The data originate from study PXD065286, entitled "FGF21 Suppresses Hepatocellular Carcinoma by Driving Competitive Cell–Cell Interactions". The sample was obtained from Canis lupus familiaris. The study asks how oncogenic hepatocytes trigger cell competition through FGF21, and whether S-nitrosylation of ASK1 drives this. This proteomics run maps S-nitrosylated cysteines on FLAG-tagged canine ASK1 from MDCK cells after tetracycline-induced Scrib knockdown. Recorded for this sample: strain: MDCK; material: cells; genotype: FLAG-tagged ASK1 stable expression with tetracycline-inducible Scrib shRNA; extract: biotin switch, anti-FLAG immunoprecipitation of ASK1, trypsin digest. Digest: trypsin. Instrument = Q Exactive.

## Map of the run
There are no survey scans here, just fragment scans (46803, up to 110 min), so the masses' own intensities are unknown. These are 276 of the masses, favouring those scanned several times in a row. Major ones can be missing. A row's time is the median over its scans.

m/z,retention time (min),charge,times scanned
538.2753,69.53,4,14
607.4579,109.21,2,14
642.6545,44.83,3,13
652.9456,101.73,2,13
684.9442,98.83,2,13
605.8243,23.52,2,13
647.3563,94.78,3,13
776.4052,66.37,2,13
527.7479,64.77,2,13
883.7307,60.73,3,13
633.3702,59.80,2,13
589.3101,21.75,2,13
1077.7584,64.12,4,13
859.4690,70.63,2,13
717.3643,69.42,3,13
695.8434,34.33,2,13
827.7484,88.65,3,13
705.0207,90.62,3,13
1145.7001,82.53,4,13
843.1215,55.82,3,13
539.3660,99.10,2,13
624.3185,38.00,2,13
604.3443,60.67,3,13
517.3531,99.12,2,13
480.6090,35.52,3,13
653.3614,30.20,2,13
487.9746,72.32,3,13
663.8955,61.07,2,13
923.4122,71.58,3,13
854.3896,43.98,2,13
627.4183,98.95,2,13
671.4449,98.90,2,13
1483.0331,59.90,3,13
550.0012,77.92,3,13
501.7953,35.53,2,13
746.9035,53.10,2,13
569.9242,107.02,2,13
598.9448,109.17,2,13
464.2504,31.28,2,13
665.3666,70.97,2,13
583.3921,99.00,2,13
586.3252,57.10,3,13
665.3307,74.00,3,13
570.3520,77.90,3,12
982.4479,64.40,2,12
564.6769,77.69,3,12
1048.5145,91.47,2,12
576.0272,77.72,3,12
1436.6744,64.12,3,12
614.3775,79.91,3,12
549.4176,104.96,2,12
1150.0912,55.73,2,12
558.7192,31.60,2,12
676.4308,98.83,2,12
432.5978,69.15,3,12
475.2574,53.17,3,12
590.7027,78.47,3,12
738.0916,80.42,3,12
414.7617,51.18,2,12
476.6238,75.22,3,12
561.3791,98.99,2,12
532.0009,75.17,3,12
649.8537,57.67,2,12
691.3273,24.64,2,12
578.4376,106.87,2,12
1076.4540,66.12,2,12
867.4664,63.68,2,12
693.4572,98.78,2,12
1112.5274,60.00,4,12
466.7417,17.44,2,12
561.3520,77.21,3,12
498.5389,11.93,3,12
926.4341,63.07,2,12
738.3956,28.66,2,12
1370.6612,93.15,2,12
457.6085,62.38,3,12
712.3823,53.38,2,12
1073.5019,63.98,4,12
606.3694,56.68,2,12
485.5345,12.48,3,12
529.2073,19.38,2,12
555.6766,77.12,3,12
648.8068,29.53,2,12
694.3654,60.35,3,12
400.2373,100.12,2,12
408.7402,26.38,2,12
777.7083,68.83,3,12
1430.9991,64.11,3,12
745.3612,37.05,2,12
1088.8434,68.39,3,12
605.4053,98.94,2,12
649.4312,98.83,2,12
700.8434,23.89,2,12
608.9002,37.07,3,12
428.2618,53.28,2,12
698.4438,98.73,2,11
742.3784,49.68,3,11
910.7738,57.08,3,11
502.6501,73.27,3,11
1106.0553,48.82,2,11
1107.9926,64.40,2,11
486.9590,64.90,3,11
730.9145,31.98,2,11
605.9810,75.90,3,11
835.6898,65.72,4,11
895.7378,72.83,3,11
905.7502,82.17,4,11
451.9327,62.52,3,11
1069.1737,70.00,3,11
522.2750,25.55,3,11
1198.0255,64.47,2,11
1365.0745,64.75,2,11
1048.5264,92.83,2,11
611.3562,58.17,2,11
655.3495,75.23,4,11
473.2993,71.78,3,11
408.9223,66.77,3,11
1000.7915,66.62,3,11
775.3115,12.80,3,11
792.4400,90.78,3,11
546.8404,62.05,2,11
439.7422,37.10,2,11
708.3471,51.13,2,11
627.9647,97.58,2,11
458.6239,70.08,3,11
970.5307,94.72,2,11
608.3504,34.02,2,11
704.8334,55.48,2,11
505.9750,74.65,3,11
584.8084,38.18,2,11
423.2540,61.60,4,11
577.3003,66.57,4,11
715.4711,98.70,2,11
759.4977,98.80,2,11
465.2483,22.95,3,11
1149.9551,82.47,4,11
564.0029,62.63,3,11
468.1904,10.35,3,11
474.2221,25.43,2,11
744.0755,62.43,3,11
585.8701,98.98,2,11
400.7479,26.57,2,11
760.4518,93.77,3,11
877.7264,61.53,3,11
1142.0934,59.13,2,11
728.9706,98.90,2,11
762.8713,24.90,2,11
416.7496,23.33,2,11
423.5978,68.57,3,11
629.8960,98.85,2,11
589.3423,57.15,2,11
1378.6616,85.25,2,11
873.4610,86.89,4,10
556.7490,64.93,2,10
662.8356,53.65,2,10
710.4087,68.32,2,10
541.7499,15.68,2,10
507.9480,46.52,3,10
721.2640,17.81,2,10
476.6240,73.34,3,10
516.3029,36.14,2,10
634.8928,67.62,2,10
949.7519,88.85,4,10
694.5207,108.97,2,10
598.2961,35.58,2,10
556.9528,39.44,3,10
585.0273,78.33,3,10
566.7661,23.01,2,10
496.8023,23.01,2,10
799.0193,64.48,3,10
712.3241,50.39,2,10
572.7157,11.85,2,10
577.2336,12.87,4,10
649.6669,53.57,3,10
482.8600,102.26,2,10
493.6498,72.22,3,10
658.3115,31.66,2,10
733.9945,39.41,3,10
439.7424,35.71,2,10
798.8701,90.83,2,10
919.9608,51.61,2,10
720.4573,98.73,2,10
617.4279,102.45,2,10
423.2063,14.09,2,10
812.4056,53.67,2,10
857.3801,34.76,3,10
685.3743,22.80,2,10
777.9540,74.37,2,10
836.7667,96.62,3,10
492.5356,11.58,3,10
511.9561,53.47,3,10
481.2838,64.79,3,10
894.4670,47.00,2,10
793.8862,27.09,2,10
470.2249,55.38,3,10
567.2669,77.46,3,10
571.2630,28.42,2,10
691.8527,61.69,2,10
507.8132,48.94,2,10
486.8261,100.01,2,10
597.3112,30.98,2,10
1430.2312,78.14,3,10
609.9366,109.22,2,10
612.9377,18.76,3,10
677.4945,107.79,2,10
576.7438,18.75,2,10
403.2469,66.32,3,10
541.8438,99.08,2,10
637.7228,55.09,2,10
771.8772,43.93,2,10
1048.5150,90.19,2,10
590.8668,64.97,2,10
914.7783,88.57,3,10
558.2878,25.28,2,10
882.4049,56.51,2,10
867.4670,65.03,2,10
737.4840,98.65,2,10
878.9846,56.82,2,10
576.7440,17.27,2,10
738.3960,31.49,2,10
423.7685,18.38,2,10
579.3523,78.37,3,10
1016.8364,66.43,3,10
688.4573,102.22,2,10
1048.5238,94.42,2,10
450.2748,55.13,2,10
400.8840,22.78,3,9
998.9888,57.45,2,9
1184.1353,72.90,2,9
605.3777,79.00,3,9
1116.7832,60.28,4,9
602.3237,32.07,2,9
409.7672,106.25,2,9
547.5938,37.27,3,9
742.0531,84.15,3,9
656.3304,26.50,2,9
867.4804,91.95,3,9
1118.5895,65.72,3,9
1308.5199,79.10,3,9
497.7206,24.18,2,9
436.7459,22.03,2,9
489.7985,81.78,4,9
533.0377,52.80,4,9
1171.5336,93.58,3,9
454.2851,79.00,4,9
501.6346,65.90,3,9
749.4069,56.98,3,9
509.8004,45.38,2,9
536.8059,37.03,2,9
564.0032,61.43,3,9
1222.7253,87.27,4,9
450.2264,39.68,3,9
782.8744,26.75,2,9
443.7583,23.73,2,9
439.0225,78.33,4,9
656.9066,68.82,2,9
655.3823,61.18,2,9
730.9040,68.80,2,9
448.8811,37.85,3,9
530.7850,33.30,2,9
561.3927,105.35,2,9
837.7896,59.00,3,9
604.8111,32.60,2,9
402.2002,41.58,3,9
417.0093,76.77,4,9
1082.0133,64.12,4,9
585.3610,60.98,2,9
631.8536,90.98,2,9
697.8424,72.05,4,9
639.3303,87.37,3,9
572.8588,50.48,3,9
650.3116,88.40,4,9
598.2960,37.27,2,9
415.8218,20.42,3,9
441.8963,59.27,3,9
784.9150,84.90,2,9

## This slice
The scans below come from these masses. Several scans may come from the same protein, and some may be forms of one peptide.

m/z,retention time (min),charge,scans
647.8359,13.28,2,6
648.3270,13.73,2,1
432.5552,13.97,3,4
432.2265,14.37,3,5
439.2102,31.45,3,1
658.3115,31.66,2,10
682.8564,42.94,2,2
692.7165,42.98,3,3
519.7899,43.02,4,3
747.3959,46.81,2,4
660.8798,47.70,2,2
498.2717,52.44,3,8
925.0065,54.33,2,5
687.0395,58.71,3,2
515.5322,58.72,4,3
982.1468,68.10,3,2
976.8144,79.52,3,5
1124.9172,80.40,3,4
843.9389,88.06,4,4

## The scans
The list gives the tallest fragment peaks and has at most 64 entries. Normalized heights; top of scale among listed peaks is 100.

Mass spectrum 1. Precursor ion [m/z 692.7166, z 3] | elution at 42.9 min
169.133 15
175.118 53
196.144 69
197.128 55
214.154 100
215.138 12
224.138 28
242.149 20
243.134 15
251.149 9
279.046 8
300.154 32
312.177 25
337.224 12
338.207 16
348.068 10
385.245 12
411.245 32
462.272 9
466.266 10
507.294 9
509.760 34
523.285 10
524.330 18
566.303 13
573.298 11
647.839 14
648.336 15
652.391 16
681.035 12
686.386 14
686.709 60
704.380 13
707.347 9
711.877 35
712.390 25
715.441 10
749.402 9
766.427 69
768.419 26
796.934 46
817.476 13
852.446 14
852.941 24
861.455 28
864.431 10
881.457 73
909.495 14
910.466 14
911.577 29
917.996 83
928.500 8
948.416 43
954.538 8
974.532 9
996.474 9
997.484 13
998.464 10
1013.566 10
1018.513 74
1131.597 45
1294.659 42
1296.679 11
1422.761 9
Top candidate: QILEGLKYLHDNQIVHR
Posterior probability: 99%
Labelled peaks: {"y1": 175.118, "a2": 214.154, "internal-LE-CO": 215.138, "b2-H2O": 224.138, "b2": 242.149, "internal-LE": 243.134, "internal-LH": 251.149, "internal-LEG": 300.154, "y2": 312.177, "b3-H2O": 337.224, "b3-NH3": 338.207, "y3": 411.245, "internal-GLKY": 462.272, "b4-H2O": 466.266, "y8++": 509.760, "b5-H2O": 523.285, "y4": 524.330, "y9++": 566.303, "y10++": 647.839, "y10++ isotope": 648.336, "y5": 652.391, "parent-H2O+++": 686.709, "y11++": 711.877, "y6-NH3": 749.402, "y6": 766.427, "y12++": 768.419, "y13++": 796.934, "y14-H2O++": 852.446, "y14-NH3++": 852.941, "y14++": 861.455, "y7-NH3": 864.431, "y7": 881.457, "y15++": 917.996, "b8-NH3": 928.500, "y16++": 974.532, "y8": 1018.513, "y9": 1131.597, "y10": 1294.659, "y11": 1422.761}

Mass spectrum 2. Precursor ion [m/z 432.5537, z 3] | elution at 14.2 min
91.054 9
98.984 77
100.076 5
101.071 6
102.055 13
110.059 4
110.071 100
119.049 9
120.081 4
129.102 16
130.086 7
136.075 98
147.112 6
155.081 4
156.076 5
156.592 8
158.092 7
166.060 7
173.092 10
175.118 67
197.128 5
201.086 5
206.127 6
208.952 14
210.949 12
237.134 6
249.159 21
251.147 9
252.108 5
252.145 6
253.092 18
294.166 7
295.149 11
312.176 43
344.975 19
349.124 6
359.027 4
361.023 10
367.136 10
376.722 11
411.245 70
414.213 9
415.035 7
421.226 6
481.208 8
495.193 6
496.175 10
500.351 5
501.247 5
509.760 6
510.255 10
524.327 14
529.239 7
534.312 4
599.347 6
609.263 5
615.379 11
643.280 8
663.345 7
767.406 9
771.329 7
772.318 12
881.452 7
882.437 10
Relative to scan 1, this peptide measures about 780.49 Da lighter. Shared peaks include scan 1's y1, y2, y3 and y4.
Top candidate: YLHDNQ(+0.98)IVHR
Posterior probability: 80%
Runners-up: YLHDN(+0.98)QIVHR (15%)
These differ only in where the modification sits.
Labelled peaks (first sequence): {"immonium H": 110.071, "immonium Y": 136.075, "y2++": 156.592, "y1-NH3": 158.092, "y1": 175.118, "y3++": 206.127, "internal-VH": 237.134, "a2": 249.159, "internal-LH": 251.147, "internal-HD": 253.092, "y2-H2O": 294.166, "y2-NH3": 295.149, "y2": 312.176, "internal-HDN": 367.136, "y3": 411.245, "b3": 414.213, "internal-HDNQ(+0.98)": 496.175, "y8-H2O++": 501.247, "y8++": 510.255, "y4": 524.327, "b4": 529.239, "b5": 643.280, "y6": 767.406, "b6": 772.318, "y7": 882.437}

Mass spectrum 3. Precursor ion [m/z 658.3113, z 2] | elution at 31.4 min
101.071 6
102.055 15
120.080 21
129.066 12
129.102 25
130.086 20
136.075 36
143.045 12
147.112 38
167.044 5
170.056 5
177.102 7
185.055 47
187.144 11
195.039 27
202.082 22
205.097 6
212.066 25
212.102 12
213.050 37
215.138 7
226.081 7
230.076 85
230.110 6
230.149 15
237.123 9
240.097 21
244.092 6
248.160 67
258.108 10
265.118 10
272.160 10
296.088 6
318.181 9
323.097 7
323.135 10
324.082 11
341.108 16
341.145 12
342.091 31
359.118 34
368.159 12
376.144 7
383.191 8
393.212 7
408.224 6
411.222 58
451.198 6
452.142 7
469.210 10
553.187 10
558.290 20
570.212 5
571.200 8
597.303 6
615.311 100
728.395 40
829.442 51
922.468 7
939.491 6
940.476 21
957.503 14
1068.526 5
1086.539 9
Top candidate: DNEQTIGFYTK
Posterior probability: 99%
Labelled peaks: {"immonium Q": 101.071, "immonium E": 102.055, "immonium F": 120.080, "y1-H2O": 129.102, "y1-NH3": 130.086, "immonium Y": 136.075, "y1": 147.112, "internal-GF-CO": 177.102, "internal-TI-CO": 187.144, "a2": 202.082, "internal-GF": 205.097, "b2-H2O": 212.066, "b2-NH3": 213.050, "internal-TI": 215.138, "internal-NE-H2O": 226.081, "b2": 230.076, "y2-H2O": 230.149, "internal-YT-CO": 237.123, "internal-EQ-H2O": 240.097, "internal-NE": 244.092, "y2": 248.160, "internal-EQ": 258.108, "internal-YT": 265.118, "internal-TIG": 272.160, "internal-IGF": 318.181, "b3-H2O": 341.108, "b3-NH3": 342.091, "b3": 359.118, "internal-GFY": 368.159, "y3-H2O": 393.212, "y3": 411.222, "internal-GFYT": 469.210, "y4": 558.290, "b5-H2O": 570.212, "b5-NH3": 571.200, "y5-H2O": 597.303, "y5": 615.311, "y6": 728.395, "y7": 829.442, "y8-H2O": 939.491, "y8-NH3": 940.476, "y8": 957.503, "y9-H2O": 1068.526, "y9": 1086.539}

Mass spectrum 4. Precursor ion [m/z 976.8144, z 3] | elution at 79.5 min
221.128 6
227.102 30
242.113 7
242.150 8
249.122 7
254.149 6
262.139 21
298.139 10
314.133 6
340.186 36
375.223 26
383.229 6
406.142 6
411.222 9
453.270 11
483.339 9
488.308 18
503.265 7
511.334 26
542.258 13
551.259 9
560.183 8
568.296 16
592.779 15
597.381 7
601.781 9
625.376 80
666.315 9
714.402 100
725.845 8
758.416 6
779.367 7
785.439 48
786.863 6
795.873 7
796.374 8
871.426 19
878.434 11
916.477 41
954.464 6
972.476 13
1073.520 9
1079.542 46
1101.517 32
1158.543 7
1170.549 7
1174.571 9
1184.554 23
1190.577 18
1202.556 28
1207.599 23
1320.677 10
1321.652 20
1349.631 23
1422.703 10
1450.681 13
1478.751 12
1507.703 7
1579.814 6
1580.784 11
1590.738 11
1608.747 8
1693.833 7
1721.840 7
Top candidate: RLAGINPC[+45.9877]TETFTGTLQYMAPEIIDK
Posterior probability: 90%
Labelled peaks: {"internal-TF-CO": 221.128, "internal-PE": 227.102, "internal-LQ": 242.150, "internal-TF": 249.122, "y2": 262.139, "internal-APE": 298.139, "internal-PEI": 340.186, "y3": 375.223, "internal-APEI": 411.222, "internal-PEII": 453.270, "a5": 483.339, "y4": 488.308, "b5": 511.334, "b10-H2O++": 542.258, "b10++": 551.259, "internal-PEIID": 568.296, "b11-H2O++": 592.779, "a6": 597.381, "b11++": 601.781, "b6": 625.376, "b12-H2O++": 666.315, "y6": 714.402, "b13++": 725.845, "y7": 785.439, "b15-H2O++": 795.873, "b15-H2O++ isotope": 796.374, "b8": 871.426, "y8": 916.477, "b9-H2O": 954.464, "b9": 972.476, "a10": 1073.520, "y9": 1079.542, "b10": 1101.517, "a11": 1174.571, "b11-H2O": 1184.554, "y10-NH3": 1190.577, "b11": 1202.556, "y10": 1207.599, "y11": 1320.677, "b12": 1349.631, "b13": 1450.681, "y13": 1478.751, "b14": 1507.703, "y14": 1579.814, "b15-H2O": 1590.738, "b15": 1608.747, "a16": 1693.833, "b16": 1721.840}

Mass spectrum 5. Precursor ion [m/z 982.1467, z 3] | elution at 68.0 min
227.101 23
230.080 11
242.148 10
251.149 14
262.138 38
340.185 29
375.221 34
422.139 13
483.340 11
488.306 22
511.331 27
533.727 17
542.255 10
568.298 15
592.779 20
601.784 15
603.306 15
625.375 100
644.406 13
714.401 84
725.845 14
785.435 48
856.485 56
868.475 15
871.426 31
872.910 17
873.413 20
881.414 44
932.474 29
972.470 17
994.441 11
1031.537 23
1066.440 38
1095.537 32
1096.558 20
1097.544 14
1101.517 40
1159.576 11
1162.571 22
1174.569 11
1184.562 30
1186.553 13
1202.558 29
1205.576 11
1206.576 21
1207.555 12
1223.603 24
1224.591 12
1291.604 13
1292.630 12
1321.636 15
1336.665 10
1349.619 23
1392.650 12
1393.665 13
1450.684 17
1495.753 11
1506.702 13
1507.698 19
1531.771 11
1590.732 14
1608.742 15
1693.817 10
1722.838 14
Against scan 4, this peptide measures about 16.00 Da heavier. Shared peaks include that scan's b13++, b14, b15, y2, y3, y4, y6 and y7. Shifted by that mass: that scan's y8 to 932.474, y9 to 1095.537, y10 to 1223.603, y11 to 1336.665.
Top candidate: RLAGINPC[+45.9877]TETFTGTLQYM[+15.9949]APEIIDK
Posterior probability: 90%
Labelled peaks: {"internal-PE": 227.101, "internal-LQ": 242.148, "y2": 262.138, "internal-PEI": 340.185, "y3": 375.221, "a5": 483.340, "y4": 488.306, "b5": 511.331, "b10-H2O++": 542.255, "internal-PEIID": 568.298, "b11-H2O++": 592.779, "b11++": 601.784, "b6": 625.375, "y6": 714.401, "b13++": 725.845, "y7": 785.435, "y8-CH4SO": 868.475, "b8": 871.426, "y8": 932.474, "b9": 972.470, "y9-CH4SO": 1031.537, "y9": 1095.537, "b10": 1101.517, "a11": 1174.569, "b11-H2O": 1184.562, "b11": 1202.558, "y10-H2O": 1205.576, "y10-NH3": 1206.576, "y10": 1223.603, "a12": 1321.636, "y11": 1336.665, "b12": 1349.619, "b13": 1450.684, "b14": 1507.698, "b15-H2O": 1590.732, "b15": 1608.742}

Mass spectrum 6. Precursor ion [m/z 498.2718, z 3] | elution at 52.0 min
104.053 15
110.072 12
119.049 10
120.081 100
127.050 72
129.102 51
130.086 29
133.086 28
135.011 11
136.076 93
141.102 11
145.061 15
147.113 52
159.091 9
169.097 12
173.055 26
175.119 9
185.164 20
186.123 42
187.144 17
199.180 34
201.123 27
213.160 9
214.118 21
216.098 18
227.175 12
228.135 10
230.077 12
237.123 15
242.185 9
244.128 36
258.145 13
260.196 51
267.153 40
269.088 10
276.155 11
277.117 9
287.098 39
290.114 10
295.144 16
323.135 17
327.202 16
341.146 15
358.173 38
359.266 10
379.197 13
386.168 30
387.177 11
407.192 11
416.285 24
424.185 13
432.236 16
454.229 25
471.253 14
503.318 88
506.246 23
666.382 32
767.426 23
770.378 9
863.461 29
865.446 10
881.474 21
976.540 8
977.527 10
Top candidate: GDNVLINTYSGVLK
Posterior probability: 99%
Labelled peaks: {"y1-H2O": 129.102, "y1-NH3": 130.086, "immonium Y": 136.076, "a2": 145.061, "y1": 147.113, "b2": 173.055, "y2-H2O": 242.185, "internal-SGV": 244.128, "y2": 260.196, "b3-H2O": 269.088, "b3": 287.098, "internal-NVL": 327.202, "a4": 358.173, "y3": 359.266, "b4": 386.168, "internal-YSGV": 407.192, "y4": 416.285, "y8-H2O++": 432.236, "y5": 503.318, "y6": 666.382, "y7": 767.426, "y8-H2O": 863.461, "y8": 881.474, "y9-H2O": 976.540, "y9-NH3": 977.527}

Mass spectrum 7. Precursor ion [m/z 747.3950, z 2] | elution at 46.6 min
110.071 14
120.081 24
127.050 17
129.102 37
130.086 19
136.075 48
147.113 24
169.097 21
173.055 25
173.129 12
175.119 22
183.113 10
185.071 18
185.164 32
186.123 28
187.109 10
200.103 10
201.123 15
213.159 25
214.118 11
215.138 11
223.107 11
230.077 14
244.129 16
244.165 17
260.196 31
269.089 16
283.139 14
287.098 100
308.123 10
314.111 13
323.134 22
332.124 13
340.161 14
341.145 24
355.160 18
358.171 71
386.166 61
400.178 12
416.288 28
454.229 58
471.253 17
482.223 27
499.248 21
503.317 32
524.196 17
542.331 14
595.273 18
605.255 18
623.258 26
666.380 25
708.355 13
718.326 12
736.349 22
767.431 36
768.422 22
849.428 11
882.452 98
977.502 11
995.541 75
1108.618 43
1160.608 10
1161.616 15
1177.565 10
Compared with scan 6, this peptide measures about 0.98 Da heavier. Recurring here: that scan's b3, b4, y1, y2, y4, y5, y6 and y7. Shifted by that mass: that scan's y8 to 882.452.
Top candidate: GDNVLIN(+0.98)TYSGVLK
Posterior probability: 99%
Labelled peaks: {"y1-H2O": 129.102, "y1-NH3": 130.086, "immonium Y": 136.075, "y1": 147.113, "b2": 173.055, "internal-VL-CO": 185.164, "internal-NV-CO": 186.123, "internal-VL": 213.159, "internal-NV": 214.118, "internal-DN": 230.077, "internal-SGV": 244.129, "y2": 260.196, "b3-H2O": 269.089, "b3": 287.098, "internal-YSG": 308.123, "a4": 358.171, "b4": 386.166, "y4": 416.288, "a5": 471.253, "b5-NH3": 482.223, "b5": 499.248, "y5": 503.317, "y6": 666.380, "y7": 767.431, "y8": 882.452, "y9": 995.541, "y10": 1108.618}

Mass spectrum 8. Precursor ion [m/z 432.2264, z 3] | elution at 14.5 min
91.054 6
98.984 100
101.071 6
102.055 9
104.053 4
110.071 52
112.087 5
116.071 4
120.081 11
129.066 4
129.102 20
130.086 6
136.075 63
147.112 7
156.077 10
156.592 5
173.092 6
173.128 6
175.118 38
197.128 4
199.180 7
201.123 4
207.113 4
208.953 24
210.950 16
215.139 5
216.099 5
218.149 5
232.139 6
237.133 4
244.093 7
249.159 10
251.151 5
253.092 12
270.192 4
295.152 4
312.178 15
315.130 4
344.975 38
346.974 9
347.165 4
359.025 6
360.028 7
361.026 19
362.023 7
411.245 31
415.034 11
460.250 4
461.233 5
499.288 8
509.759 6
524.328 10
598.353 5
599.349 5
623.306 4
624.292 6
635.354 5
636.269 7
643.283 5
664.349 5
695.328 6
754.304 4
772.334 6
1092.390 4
Relative to scan 1, the neutral mass is about 781.47 Da lighter. Recurring here: scan 1's y1, y2, y3, y4 and y8++.
Top candidate: YLHDNQIVHR
Posterior probability: 99%
Labelled peaks: {"immonium Q": 101.071, "immonium H": 110.071, "immonium R-NH3": 112.087, "immonium Y": 136.075, "y2++": 156.592, "y1": 175.118, "a2": 249.159, "y2-NH3": 295.152, "y2": 312.178, "y3": 411.245, "y8++": 509.759, "y4": 524.328, "y5-NH3": 635.354, "b5": 643.283, "b6-NH3": 754.304}

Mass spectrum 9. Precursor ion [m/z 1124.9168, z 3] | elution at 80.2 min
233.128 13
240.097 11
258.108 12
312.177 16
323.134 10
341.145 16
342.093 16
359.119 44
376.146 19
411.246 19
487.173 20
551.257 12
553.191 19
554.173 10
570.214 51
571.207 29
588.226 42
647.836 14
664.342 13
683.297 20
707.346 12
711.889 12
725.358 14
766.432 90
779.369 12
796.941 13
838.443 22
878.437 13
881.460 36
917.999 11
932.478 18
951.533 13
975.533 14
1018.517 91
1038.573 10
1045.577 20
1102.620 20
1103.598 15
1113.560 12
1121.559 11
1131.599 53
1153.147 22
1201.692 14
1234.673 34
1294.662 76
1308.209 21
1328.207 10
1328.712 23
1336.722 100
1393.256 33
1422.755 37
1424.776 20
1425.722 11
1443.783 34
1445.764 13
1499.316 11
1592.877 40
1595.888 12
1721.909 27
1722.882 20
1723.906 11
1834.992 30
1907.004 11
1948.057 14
Relative to scan 1, the neutral mass is about 1296.60 Da heavier. Recurring here: that scan's y8, y9, y10, y10++, y11, y11++, y13++ and y15++.
Top candidate: DNEQTIGFYTKQILEGLKYLHDNQIVHR
Posterior probability: 99%
Labelled peaks: {"internal-EQ-H2O": 240.097, "internal-EQ": 258.108, "y2": 312.177, "b3-NH3": 342.093, "b3": 359.119, "y3": 411.246, "b4": 487.173, "b5-H2O": 570.214, "b5-NH3": 571.207, "b5": 588.226, "y10++": 647.836, "b6-H2O": 683.297, "y11++": 711.889, "y6": 766.432, "y13++": 796.941, "y7": 881.460, "y15++": 917.999, "y8": 1018.517, "y17++": 1038.573, "y18++": 1102.620, "b19++": 1121.559, "y9": 1131.599, "y19++": 1153.147, "y20++": 1234.673, "y10": 1294.662, "y21++": 1308.209, "y22-NH3++": 1328.207, "y22-NH3++ isotope": 1328.712, "y22++": 1336.722, "y23++": 1393.256, "y11": 1422.755, "y24++": 1443.783, "y25-NH3++": 1499.316, "y13": 1592.877, "y14": 1721.909, "y15": 1834.992, "y16": 1948.057}

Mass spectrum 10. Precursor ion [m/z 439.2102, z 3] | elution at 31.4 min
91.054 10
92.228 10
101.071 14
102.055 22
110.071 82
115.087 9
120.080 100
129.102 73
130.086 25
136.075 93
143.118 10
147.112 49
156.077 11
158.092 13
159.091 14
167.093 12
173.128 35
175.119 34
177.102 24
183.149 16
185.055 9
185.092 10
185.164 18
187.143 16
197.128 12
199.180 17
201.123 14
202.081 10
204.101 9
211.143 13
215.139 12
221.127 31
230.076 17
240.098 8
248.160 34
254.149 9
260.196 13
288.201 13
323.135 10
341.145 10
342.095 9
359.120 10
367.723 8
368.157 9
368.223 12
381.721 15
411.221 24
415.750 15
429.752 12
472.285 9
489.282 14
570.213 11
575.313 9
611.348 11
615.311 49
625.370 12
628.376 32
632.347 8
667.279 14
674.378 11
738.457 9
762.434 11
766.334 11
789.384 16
The same neutral mass as scan 3, in a different charge state and at about the same time. Shared peaks include scan 3's b2, b3, y1, y2, y3 and y5.
Top candidate: DNEQTIGFYTK
Posterior probability: 99%
Labelled peaks: {"immonium Q": 101.071, "immonium E": 102.055, "immonium F": 120.080, "y1-H2O": 129.102, "y1-NH3": 130.086, "immonium Y": 136.075, "y1": 147.112, "a2": 202.081, "b2": 230.076, "y2": 248.160, "b3-NH3": 342.095, "b3": 359.120, "internal-GFY": 368.157, "y3": 411.221, "b5-H2O": 570.213, "y5": 615.311}

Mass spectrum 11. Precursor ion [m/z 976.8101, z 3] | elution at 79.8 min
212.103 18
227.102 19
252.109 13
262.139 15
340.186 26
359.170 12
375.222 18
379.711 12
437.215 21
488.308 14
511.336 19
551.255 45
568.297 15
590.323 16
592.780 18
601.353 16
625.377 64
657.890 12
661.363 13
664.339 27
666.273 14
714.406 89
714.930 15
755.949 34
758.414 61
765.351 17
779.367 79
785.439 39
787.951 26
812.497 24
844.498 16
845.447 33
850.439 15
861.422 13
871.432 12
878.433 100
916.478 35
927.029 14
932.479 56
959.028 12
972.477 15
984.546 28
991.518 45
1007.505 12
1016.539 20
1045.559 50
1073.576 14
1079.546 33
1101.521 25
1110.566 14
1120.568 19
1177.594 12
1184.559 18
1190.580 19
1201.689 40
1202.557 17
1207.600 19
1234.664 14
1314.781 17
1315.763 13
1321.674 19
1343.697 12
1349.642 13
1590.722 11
Same precursor as scan 4 and at about the same time. The peaks in common include scan 4's y2, y3, y4, y6, y7, y8, y9 and y10.
Top candidate: RLAGINPC[+45.9877]TETFTGTLQYMAPEIIDK
Posterior probability: 90%
Labelled peaks: {"y2": 262.139, "internal-PEI": 340.186, "y3": 375.222, "y4": 488.308, "b5": 511.336, "b10++": 551.255, "internal-PEIID": 568.297, "b11-H2O++": 592.780, "b6": 625.377, "y6": 714.406, "y7": 785.439, "b16++": 861.422, "b8": 871.432, "y8": 916.478, "b9": 972.477, "y9": 1079.546, "b10": 1101.521, "b11-H2O": 1184.559, "y10-NH3": 1190.580, "b11": 1202.557, "y10": 1207.600, "b12": 1349.642, "b15-H2O": 1590.722}

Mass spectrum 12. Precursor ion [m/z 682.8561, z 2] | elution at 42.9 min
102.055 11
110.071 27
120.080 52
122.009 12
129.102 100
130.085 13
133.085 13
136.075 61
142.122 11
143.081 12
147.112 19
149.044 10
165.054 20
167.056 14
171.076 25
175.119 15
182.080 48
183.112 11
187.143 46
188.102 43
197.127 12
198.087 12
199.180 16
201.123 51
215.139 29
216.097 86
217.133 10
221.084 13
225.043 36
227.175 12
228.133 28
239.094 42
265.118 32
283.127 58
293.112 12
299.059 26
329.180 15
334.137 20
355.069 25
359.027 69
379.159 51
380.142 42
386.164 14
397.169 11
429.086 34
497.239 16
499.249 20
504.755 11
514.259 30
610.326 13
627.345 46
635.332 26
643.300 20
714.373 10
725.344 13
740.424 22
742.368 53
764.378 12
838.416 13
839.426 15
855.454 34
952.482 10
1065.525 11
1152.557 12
Top candidate: DIKGDNVLINTY
Posterior probability: 99%
Labelled peaks: {"immonium Y": 136.075, "y1": 182.080, "a2": 201.123, "y2-H2O": 265.118, "y2": 283.127, "internal-INT": 329.180, "y3-H2O": 379.159, "y3-NH3": 380.142, "internal-GDNV": 386.164, "y3": 397.169, "b6": 643.300, "a7": 714.373, "b7-NH3": 725.344, "b7": 742.368, "b8": 855.454}

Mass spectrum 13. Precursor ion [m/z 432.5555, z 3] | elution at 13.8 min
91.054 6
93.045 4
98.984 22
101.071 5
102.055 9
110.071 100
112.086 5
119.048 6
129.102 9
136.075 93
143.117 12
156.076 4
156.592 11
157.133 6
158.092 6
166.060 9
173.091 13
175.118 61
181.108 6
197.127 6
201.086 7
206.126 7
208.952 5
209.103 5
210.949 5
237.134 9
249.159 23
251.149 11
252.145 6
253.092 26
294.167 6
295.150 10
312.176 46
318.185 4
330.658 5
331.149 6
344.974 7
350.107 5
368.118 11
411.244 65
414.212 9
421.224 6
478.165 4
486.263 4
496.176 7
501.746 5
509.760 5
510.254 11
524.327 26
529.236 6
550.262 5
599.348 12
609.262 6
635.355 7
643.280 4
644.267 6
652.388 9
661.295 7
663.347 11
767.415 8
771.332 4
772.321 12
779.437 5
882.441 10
Against scan 8, this peptide measures about 0.99 Da heavier. The peaks in common include scan 8's y1, y2, y2++, y3 and y4. Shifted by that mass, divided by the ion's charge: scan 8's b5 to 644.267, y8++ to 510.254.
Top candidate: YLHDN(+0.98)QIVHR
Posterior probability: 95%
Runners-up: YLHDNQ(+0.98)IVHR (5%)
These differ only in where the modification sits.
Labelled peaks (first sequence): {"immonium Q": 101.071, "immonium H": 110.071, "immonium R-NH3": 112.086, "immonium Y": 136.075, "y2++": 156.592, "y1-NH3": 158.092, "y1": 175.118, "y3++": 206.126, "internal-VH": 237.134, "a2": 249.159, "internal-LH": 251.149, "internal-HD": 253.092, "y2-H2O": 294.167, "y2-NH3": 295.150, "y2": 312.176, "y5-NH3++": 318.185, "internal-HDN(+0.98)": 368.118, "y3": 411.244, "b3": 414.212, "internal-HDN(+0.98)Q": 496.176, "y8++": 510.254, "y4": 524.327, "b4": 529.236, "y5-NH3": 635.355, "b5": 644.267, "y5": 652.388, "y6": 767.415, "b6": 772.321, "y7": 882.441}

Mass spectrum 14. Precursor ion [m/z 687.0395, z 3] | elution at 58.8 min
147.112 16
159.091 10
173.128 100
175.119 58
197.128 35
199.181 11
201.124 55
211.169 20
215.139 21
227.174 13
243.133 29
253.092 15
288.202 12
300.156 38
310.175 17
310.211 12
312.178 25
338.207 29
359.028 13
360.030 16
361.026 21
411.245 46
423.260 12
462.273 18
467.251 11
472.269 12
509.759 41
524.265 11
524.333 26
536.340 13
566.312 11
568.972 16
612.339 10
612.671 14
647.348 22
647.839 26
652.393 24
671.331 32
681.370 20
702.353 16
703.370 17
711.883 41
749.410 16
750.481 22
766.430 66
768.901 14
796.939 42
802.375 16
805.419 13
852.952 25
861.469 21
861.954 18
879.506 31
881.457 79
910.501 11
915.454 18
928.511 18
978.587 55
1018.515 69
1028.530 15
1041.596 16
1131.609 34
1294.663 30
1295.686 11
Relative to scan 1, this peptide measures about 17.03 Da lighter. The peaks in common include scan 1's y8++, y9, y9++, y10, y10++, y11++, y13++ and y14++.
Top candidate: (-17.03)-QILEGLKYLHDNQIVHR
Posterior probability: 99%
Labelled peaks: {"y1": 175.119, "a2": 197.128, "internal-IL-CO": 199.181, "internal-LE-CO": 215.139, "internal-IL": 227.174, "internal-LE": 243.133, "internal-HD": 253.092, "internal-LEG": 300.156, "a3": 310.211, "y2": 312.178, "b3": 338.207, "y3": 411.245, "internal-GLKY": 462.273, "b4": 467.251, "y8++": 509.759, "b5": 524.265, "y4": 524.333, "y9++": 566.312, "y15+++": 612.339, "y15+++ isotope": 612.671, "b11++": 647.348, "y10++": 647.839, "y5": 652.393, "parent-NH3+++": 681.370, "y11-NH3++": 703.370, "y11++": 711.883, "y6-NH3": 749.410, "y6": 766.430, "y13++": 796.939, "y14-NH3++": 852.952, "y14++": 861.469, "y7": 881.457, "b8-H2O": 910.501, "b8": 928.511, "y8": 1018.515, "b9": 1041.596, "y9": 1131.609, "y10": 1294.663}

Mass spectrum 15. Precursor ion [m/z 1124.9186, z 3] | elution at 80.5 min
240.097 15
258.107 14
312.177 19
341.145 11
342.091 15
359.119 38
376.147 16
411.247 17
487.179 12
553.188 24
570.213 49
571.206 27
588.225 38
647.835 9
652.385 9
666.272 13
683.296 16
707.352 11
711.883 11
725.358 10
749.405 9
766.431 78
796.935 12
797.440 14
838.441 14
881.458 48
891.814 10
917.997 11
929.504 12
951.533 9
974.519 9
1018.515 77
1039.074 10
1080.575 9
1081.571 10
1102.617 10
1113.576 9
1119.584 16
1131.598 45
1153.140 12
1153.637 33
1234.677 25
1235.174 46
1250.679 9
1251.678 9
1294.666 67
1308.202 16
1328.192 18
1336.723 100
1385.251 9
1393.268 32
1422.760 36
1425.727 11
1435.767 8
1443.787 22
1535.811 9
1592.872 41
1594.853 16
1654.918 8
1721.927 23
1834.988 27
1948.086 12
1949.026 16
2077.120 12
Same precursor as scan 9 and at about the same time. Recurring here: scan 9's y16, y18++, y19++, y20++, y21++, y22++, y23++ and y24++.
Top candidate: DNEQTIGFYTKQILEGLKYLHDNQIVHR
Posterior probability: 99%
Labelled peaks: {"internal-EQ-H2O": 240.097, "internal-EQ": 258.107, "y2": 312.177, "b3-NH3": 342.091, "b3": 359.119, "y3": 411.247, "b4": 487.179, "b5-H2O": 570.213, "b5-NH3": 571.206, "b5": 588.225, "y10++": 647.835, "y5": 652.385, "b6-H2O": 683.296, "y11++": 711.883, "y6-NH3": 749.405, "y6": 766.431, "y13++": 796.935, "y13++ isotope": 797.440, "y7": 881.458, "y15++": 917.997, "y8": 1018.515, "y18++": 1102.617, "y9-H2O": 1113.576, "y9": 1131.598, "y19++": 1153.140, "y20++": 1234.677, "y20++ isotope": 1235.174, "y10": 1294.666, "y21++": 1308.202, "y22-NH3++": 1328.192, "y22++": 1336.723, "y23++": 1393.268, "y11": 1422.760, "y24++": 1443.787, "y13": 1592.872, "y14": 1721.927, "y15": 1834.988, "y16": 1948.086}

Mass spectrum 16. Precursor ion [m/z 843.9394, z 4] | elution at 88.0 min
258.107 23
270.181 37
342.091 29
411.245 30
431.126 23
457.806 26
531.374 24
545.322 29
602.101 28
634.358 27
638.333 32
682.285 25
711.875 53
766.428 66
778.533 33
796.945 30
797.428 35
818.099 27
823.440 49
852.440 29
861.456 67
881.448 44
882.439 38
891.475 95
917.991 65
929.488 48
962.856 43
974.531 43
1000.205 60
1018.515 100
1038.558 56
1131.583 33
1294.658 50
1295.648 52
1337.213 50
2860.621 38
Same neutral mass as scan 9, in a different charge state, but 8 min later. Recurring here: scan 9's y7, y8, y9, y10, y11++, y13++, y15++ and y17++.
Top candidate: DNEQTIGFYTKQILEGLKYLHDNQIVHR
Posterior probability: 99%
Labelled peaks: {"internal-EQ": 258.107, "b3-NH3": 342.091, "y3": 411.245, "y11++": 711.875, "y6": 766.428, "y13++": 796.945, "y20+++": 823.440, "y14-H2O++": 852.440, "y14++": 861.456, "y7": 881.448, "b15-NH3++": 882.439, "y22+++": 891.475, "y15++": 917.991, "y24+++": 962.856, "y16++": 974.531, "y8": 1018.515, "y17++": 1038.558, "y9": 1131.583, "y10": 1294.658, "b22-NH3++": 1295.648}

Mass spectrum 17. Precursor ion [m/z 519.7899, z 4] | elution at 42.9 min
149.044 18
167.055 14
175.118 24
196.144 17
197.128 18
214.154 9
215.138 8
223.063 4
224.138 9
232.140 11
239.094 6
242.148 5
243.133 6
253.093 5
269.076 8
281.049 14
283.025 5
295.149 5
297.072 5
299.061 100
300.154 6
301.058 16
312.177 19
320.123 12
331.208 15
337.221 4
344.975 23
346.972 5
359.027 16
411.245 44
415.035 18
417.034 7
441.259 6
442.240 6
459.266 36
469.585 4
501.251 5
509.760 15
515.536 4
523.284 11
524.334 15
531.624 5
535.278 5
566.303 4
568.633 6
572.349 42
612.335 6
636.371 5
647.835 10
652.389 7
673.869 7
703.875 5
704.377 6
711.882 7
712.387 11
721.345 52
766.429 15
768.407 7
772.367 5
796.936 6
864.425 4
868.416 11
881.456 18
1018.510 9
Same neutral mass as scan 1, at another charge and at about the same time. The peaks in common include that scan's y6, y7, y8, y8++, y9++, y10++, y11++ and y13++.
Top candidate: QILEGLKYLHDNQIVHR
Posterior probability: 99%
Labelled peaks: {"y1": 175.118, "a2": 214.154, "b2-H2O": 224.138, "b2": 242.148, "y2-NH3": 295.149, "internal-LEG": 300.154, "y2": 312.177, "b3-H2O": 337.221, "y3": 411.245, "y8-NH3++": 501.251, "y8++": 509.760, "parent-NH3++++": 515.536, "b5-H2O": 523.284, "y4": 524.334, "y13+++": 531.624, "y9++": 566.303, "y15+++": 612.335, "b6-H2O": 636.371, "y10++": 647.835, "y5": 652.389, "b12-H2O++": 703.875, "b12-H2O++ isotope": 704.377, "y11++": 711.882, "y11++ isotope": 712.387, "y6": 766.429, "y13++": 796.936, "y7-NH3": 864.425, "y7": 881.456, "y8": 1018.510}

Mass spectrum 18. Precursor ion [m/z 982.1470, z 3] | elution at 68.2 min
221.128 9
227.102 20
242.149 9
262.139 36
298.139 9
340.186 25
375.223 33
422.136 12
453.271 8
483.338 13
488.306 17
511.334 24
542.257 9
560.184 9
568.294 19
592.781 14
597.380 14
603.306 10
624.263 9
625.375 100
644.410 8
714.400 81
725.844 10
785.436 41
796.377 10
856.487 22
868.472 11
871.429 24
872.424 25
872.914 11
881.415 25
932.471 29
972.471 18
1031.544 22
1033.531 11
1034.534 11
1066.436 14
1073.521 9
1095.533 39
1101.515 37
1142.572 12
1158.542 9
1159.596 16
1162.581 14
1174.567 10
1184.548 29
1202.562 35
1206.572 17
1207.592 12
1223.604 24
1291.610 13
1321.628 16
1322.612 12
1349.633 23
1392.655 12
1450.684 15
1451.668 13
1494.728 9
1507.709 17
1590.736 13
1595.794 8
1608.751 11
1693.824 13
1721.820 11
Same precursor as scan 5 and at about the same time. Recurring here: scan 5's y2, y3, y4, y6, y7, y8, y9 and y10.
Top candidate: RLAGINPC[+45.9877]TETFTGTLQYM[+15.9949]APEIIDK
Posterior probability: 90%
Labelled peaks: {"internal-PE": 227.102, "internal-LQ": 242.149, "y2": 262.139, "internal-APE": 298.139, "internal-PEI": 340.186, "y3": 375.223, "internal-PEII": 453.271, "a5": 483.338, "y4": 488.306, "b5": 511.334, "b10-H2O++": 542.257, "internal-PEIID": 568.294, "b11-H2O++": 592.781, "a6": 597.380, "b6": 625.375, "y6": 714.400, "b13++": 725.844, "y7": 785.436, "y8-CH4SO": 868.472, "b8": 871.429, "y8": 932.471, "b9": 972.471, "y9-CH4SO": 1031.544, "a10": 1073.521, "y9": 1095.533, "b10": 1101.515, "y10-CH4SO": 1159.596, "a11": 1174.567, "b11-H2O": 1184.548, "b11": 1202.562, "y10-NH3": 1206.572, "y10": 1223.604, "a12": 1321.628, "b12": 1349.633, "b13": 1450.684, "y13": 1494.728, "b14": 1507.709, "b15-H2O": 1590.736, "y14": 1595.794, "b15": 1608.751, "a16": 1693.824, "b16": 1721.820}

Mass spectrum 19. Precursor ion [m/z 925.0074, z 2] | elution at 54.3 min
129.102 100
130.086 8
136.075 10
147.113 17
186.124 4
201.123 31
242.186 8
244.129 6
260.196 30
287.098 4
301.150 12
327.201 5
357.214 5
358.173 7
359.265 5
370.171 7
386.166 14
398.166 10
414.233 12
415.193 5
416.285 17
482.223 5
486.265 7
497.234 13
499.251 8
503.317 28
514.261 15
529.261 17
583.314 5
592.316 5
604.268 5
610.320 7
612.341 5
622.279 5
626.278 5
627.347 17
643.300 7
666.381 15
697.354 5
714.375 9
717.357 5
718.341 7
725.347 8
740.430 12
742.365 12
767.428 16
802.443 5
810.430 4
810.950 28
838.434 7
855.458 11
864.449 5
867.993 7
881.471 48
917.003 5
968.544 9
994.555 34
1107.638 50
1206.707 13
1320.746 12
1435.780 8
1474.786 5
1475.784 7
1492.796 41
Against scan 6, the neutral mass is about 356.21 Da heavier. Recurring here: that scan's y1, y2, y3, y4, y5, y6, y7 and y8. Moved by the same mass: scan 6's b2 to 529.261 (b5 here), b3 to 643.300 (b6 here), b4 to 742.365 (b7 here).
Top candidate: DIKGDNVLINTYSGVLK
Posterior probability: 99%
Labelled peaks: {"y1-H2O": 129.102, "y1-NH3": 130.086, "immonium Y": 136.075, "y1": 147.113, "internal-KG": 186.124, "a2": 201.123, "y2-H2O": 242.186, "internal-SGV": 244.129, "y2": 260.196, "internal-GDN": 287.098, "internal-KGD": 301.150, "internal-NVL": 327.201, "b3": 357.214, "y3": 359.265, "internal-GDNV": 386.166, "b4": 414.233, "internal-KGDN": 415.193, "y4": 416.285, "y5": 503.317, "b5": 529.261, "b11-H2O++": 583.314, "b11++": 592.316, "b6-NH3": 626.278, "b6": 643.300, "y6": 666.381, "a7": 714.375, "b7-NH3": 725.347, "b7": 742.365, "y7": 767.428, "y15-NH3++": 802.443, "y15++": 810.950, "b8-NH3": 838.434, "b8": 855.458, "y8-NH3": 864.449, "y8": 881.471, "b9": 968.544, "y9": 994.555, "y10": 1107.638, "y11": 1206.707, "y12": 1320.746, "y13": 1435.780, "y14-H2O": 1474.786, "y14-NH3": 1475.784, "y14": 1492.796}

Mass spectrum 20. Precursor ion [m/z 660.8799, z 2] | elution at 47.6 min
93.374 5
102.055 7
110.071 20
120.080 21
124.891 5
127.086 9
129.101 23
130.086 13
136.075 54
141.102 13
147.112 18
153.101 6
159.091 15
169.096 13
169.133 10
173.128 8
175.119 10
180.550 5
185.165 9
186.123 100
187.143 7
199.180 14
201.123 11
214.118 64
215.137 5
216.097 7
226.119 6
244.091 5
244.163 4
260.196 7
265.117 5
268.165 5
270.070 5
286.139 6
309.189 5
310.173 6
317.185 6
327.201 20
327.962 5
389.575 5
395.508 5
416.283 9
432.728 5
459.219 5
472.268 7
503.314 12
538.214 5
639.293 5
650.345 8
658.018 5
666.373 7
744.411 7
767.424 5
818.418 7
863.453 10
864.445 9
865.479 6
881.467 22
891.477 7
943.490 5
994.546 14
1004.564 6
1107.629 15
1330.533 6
Against scan 6, the neutral mass is about 172.05 Da lighter. Recurring here: that scan's y1, y2, y4, y5, y6, y7 and y8. Shifted by that mass: scan 6's b4 to 214.118 (b2 here).
Top candidate: NVLINTYSGVLK
Posterior probability: 99%
Labelled peaks: {"y1-H2O": 129.101, "y1-NH3": 130.086, "immonium Y": 136.075, "y1": 147.112, "a2": 186.123, "b2": 214.118, "internal-NT": 216.097, "y2": 260.196, "internal-TY": 265.117, "b3-H2O": 309.189, "b3-NH3": 310.173, "b3": 327.201, "y4": 416.283, "y8-NH3++": 432.728, "y5": 503.314, "y6": 666.373, "y7": 767.424, "y8-H2O": 863.453, "y8-NH3": 864.445, "y8": 881.467, "y9": 994.546, "y10": 1107.629}

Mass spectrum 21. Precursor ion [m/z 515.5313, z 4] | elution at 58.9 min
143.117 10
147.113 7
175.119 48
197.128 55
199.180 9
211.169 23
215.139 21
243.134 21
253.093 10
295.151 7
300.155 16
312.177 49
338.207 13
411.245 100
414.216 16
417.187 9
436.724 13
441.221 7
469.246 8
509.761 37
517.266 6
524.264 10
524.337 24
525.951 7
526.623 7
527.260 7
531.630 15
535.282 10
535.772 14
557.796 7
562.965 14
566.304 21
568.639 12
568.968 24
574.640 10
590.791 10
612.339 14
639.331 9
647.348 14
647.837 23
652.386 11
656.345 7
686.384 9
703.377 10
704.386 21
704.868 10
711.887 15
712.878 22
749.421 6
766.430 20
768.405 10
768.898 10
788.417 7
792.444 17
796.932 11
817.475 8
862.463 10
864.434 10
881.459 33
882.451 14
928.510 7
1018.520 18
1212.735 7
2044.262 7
The same neutral mass as scan 14, in a different charge state and at about the same time. Shared peaks include that scan's y7, y8, y8++, y9++, y10++, y11++, y13++ and y15+++.
Top candidate: (-17.03)-QILEGLKYLHDNQIVHR
Posterior probability: 99%
Labelled peaks: {"y1": 175.119, "a2": 197.128, "internal-LE-CO": 215.139, "internal-LE": 243.134, "internal-HD": 253.093, "y2-NH3": 295.151, "internal-LEG": 300.155, "y2": 312.177, "b3": 338.207, "y3": 411.245, "internal-YLH": 414.216, "y8++": 509.761, "b5": 524.264, "y4": 524.337, "y13+++": 531.630, "y9-NH3++": 557.796, "y9++": 566.304, "y14+++": 574.640, "y15+++": 612.339, "y10-NH3++": 639.331, "b11++": 647.348, "y10++": 647.837, "y5": 652.386, "y11-NH3++": 703.377, "y11++": 711.887, "y6": 766.430, "b13++": 768.405, "y13-NH3++": 788.417, "y13++": 796.932, "y7-NH3": 864.434, "y7": 881.459, "b8": 928.510, "y8": 1018.520}

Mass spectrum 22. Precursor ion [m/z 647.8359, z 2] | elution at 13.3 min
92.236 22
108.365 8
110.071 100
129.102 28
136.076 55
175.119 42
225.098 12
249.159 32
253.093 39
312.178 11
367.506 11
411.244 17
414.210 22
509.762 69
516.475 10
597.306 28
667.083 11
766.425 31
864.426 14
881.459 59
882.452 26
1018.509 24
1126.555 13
Same neutral mass as scan 8, at another charge. The peaks in common include that scan's y1, y2, y3 and y8++.
Top candidate: YLHDNQIVHR
Posterior probability: 99%
Labelled peaks: {"immonium H": 110.071, "immonium Y": 136.076, "y1": 175.119, "internal-HD-CO": 225.098, "a2": 249.159, "internal-HD": 253.093, "y2": 312.178, "y3": 411.244, "b3": 414.210, "y8++": 509.762, "y6": 766.425, "y7-NH3": 864.426, "y7": 881.459, "y8": 1018.509}

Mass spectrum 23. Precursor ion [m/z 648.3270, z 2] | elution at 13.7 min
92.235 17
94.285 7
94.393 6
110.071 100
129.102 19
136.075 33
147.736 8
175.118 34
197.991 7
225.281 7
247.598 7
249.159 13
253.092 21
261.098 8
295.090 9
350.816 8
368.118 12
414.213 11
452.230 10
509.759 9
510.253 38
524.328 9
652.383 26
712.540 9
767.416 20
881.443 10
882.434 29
The same neutral mass as scan 13, at another charge and at about the same time. The peaks in common include scan 13's b3, y1, y4, y5, y6, y7 and y8++.
Top candidate: YLHDN(+0.98)QIVHR
Posterior probability: 90%
Runners-up: YLHDNQ(+0.98)IVHR (10%)
These differ only in where the modification sits.
Labelled peaks (first sequence): {"immonium H": 110.071, "immonium Y": 136.075, "y1": 175.118, "a2": 249.159, "internal-HD": 253.092, "internal-HDN(+0.98)": 368.118, "b3": 414.213, "y8++": 510.253, "y4": 524.328, "y5": 652.383, "y6": 767.416, "y7": 882.434}

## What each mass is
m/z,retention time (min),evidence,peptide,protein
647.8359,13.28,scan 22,YLHDNQIVHR,MAP3K5
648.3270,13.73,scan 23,YLHDN(+0.98)QIVHR (site uncertain),MAP3K5
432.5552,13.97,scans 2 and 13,YLHDN(+0.98)QIVHR (site uncertain),MAP3K5
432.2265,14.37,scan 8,YLHDNQIVHR,MAP3K5
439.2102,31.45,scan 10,DNEQTIGFYTK,MAP3K5
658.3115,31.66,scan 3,DNEQTIGFYTK,MAP3K5
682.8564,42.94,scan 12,DIKGDNVLINTY,MAP3K5
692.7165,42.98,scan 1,QILEGLKYLHDNQIVHR,MAP3K5
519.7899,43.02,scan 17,QILEGLKYLHDNQIVHR,MAP3K5
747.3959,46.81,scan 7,GDNVLIN(+0.98)TYSGVLK,MAP3K5
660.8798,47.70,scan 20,NVLINTYSGVLK,MAP3K5
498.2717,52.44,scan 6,GDNVLINTYSGVLK,MAP3K5
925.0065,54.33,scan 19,DIKGDNVLINTYSGVLK,MAP3K5
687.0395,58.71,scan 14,(-17.03)-QILEGLKYLHDNQIVHR,MAP3K5
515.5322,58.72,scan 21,(-17.03)-QILEGLKYLHDNQIVHR,MAP3K5
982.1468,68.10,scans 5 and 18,RLAGINPC[+45.9877]TETFTGTLQYM[+15.9949]APEIIDK,MAP3K5
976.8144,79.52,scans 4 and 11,RLAGINPC[+45.9877]TETFTGTLQYMAPEIIDK,MAP3K5
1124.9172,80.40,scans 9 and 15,DNEQTIGFYTKQILEGLKYLHDNQIVHR,MAP3K5
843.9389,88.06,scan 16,DNEQTIGFYTKQILEGLKYLHDNQIVHR,MAP3K5

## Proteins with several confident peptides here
- Scans 1, 2, 3, 4, 5, 6, 7, 8, 9, 10, 11, 12, 13, 14, 15, 16, 17, 18, 19, 20, 21, 22 and 23: 9 peptides of mitogen-activated protein kinase kinase kinase (MAP3K5, A0A8C0RVK6). These scans cover residues 767-811 and 820-845 of its 1366 residues.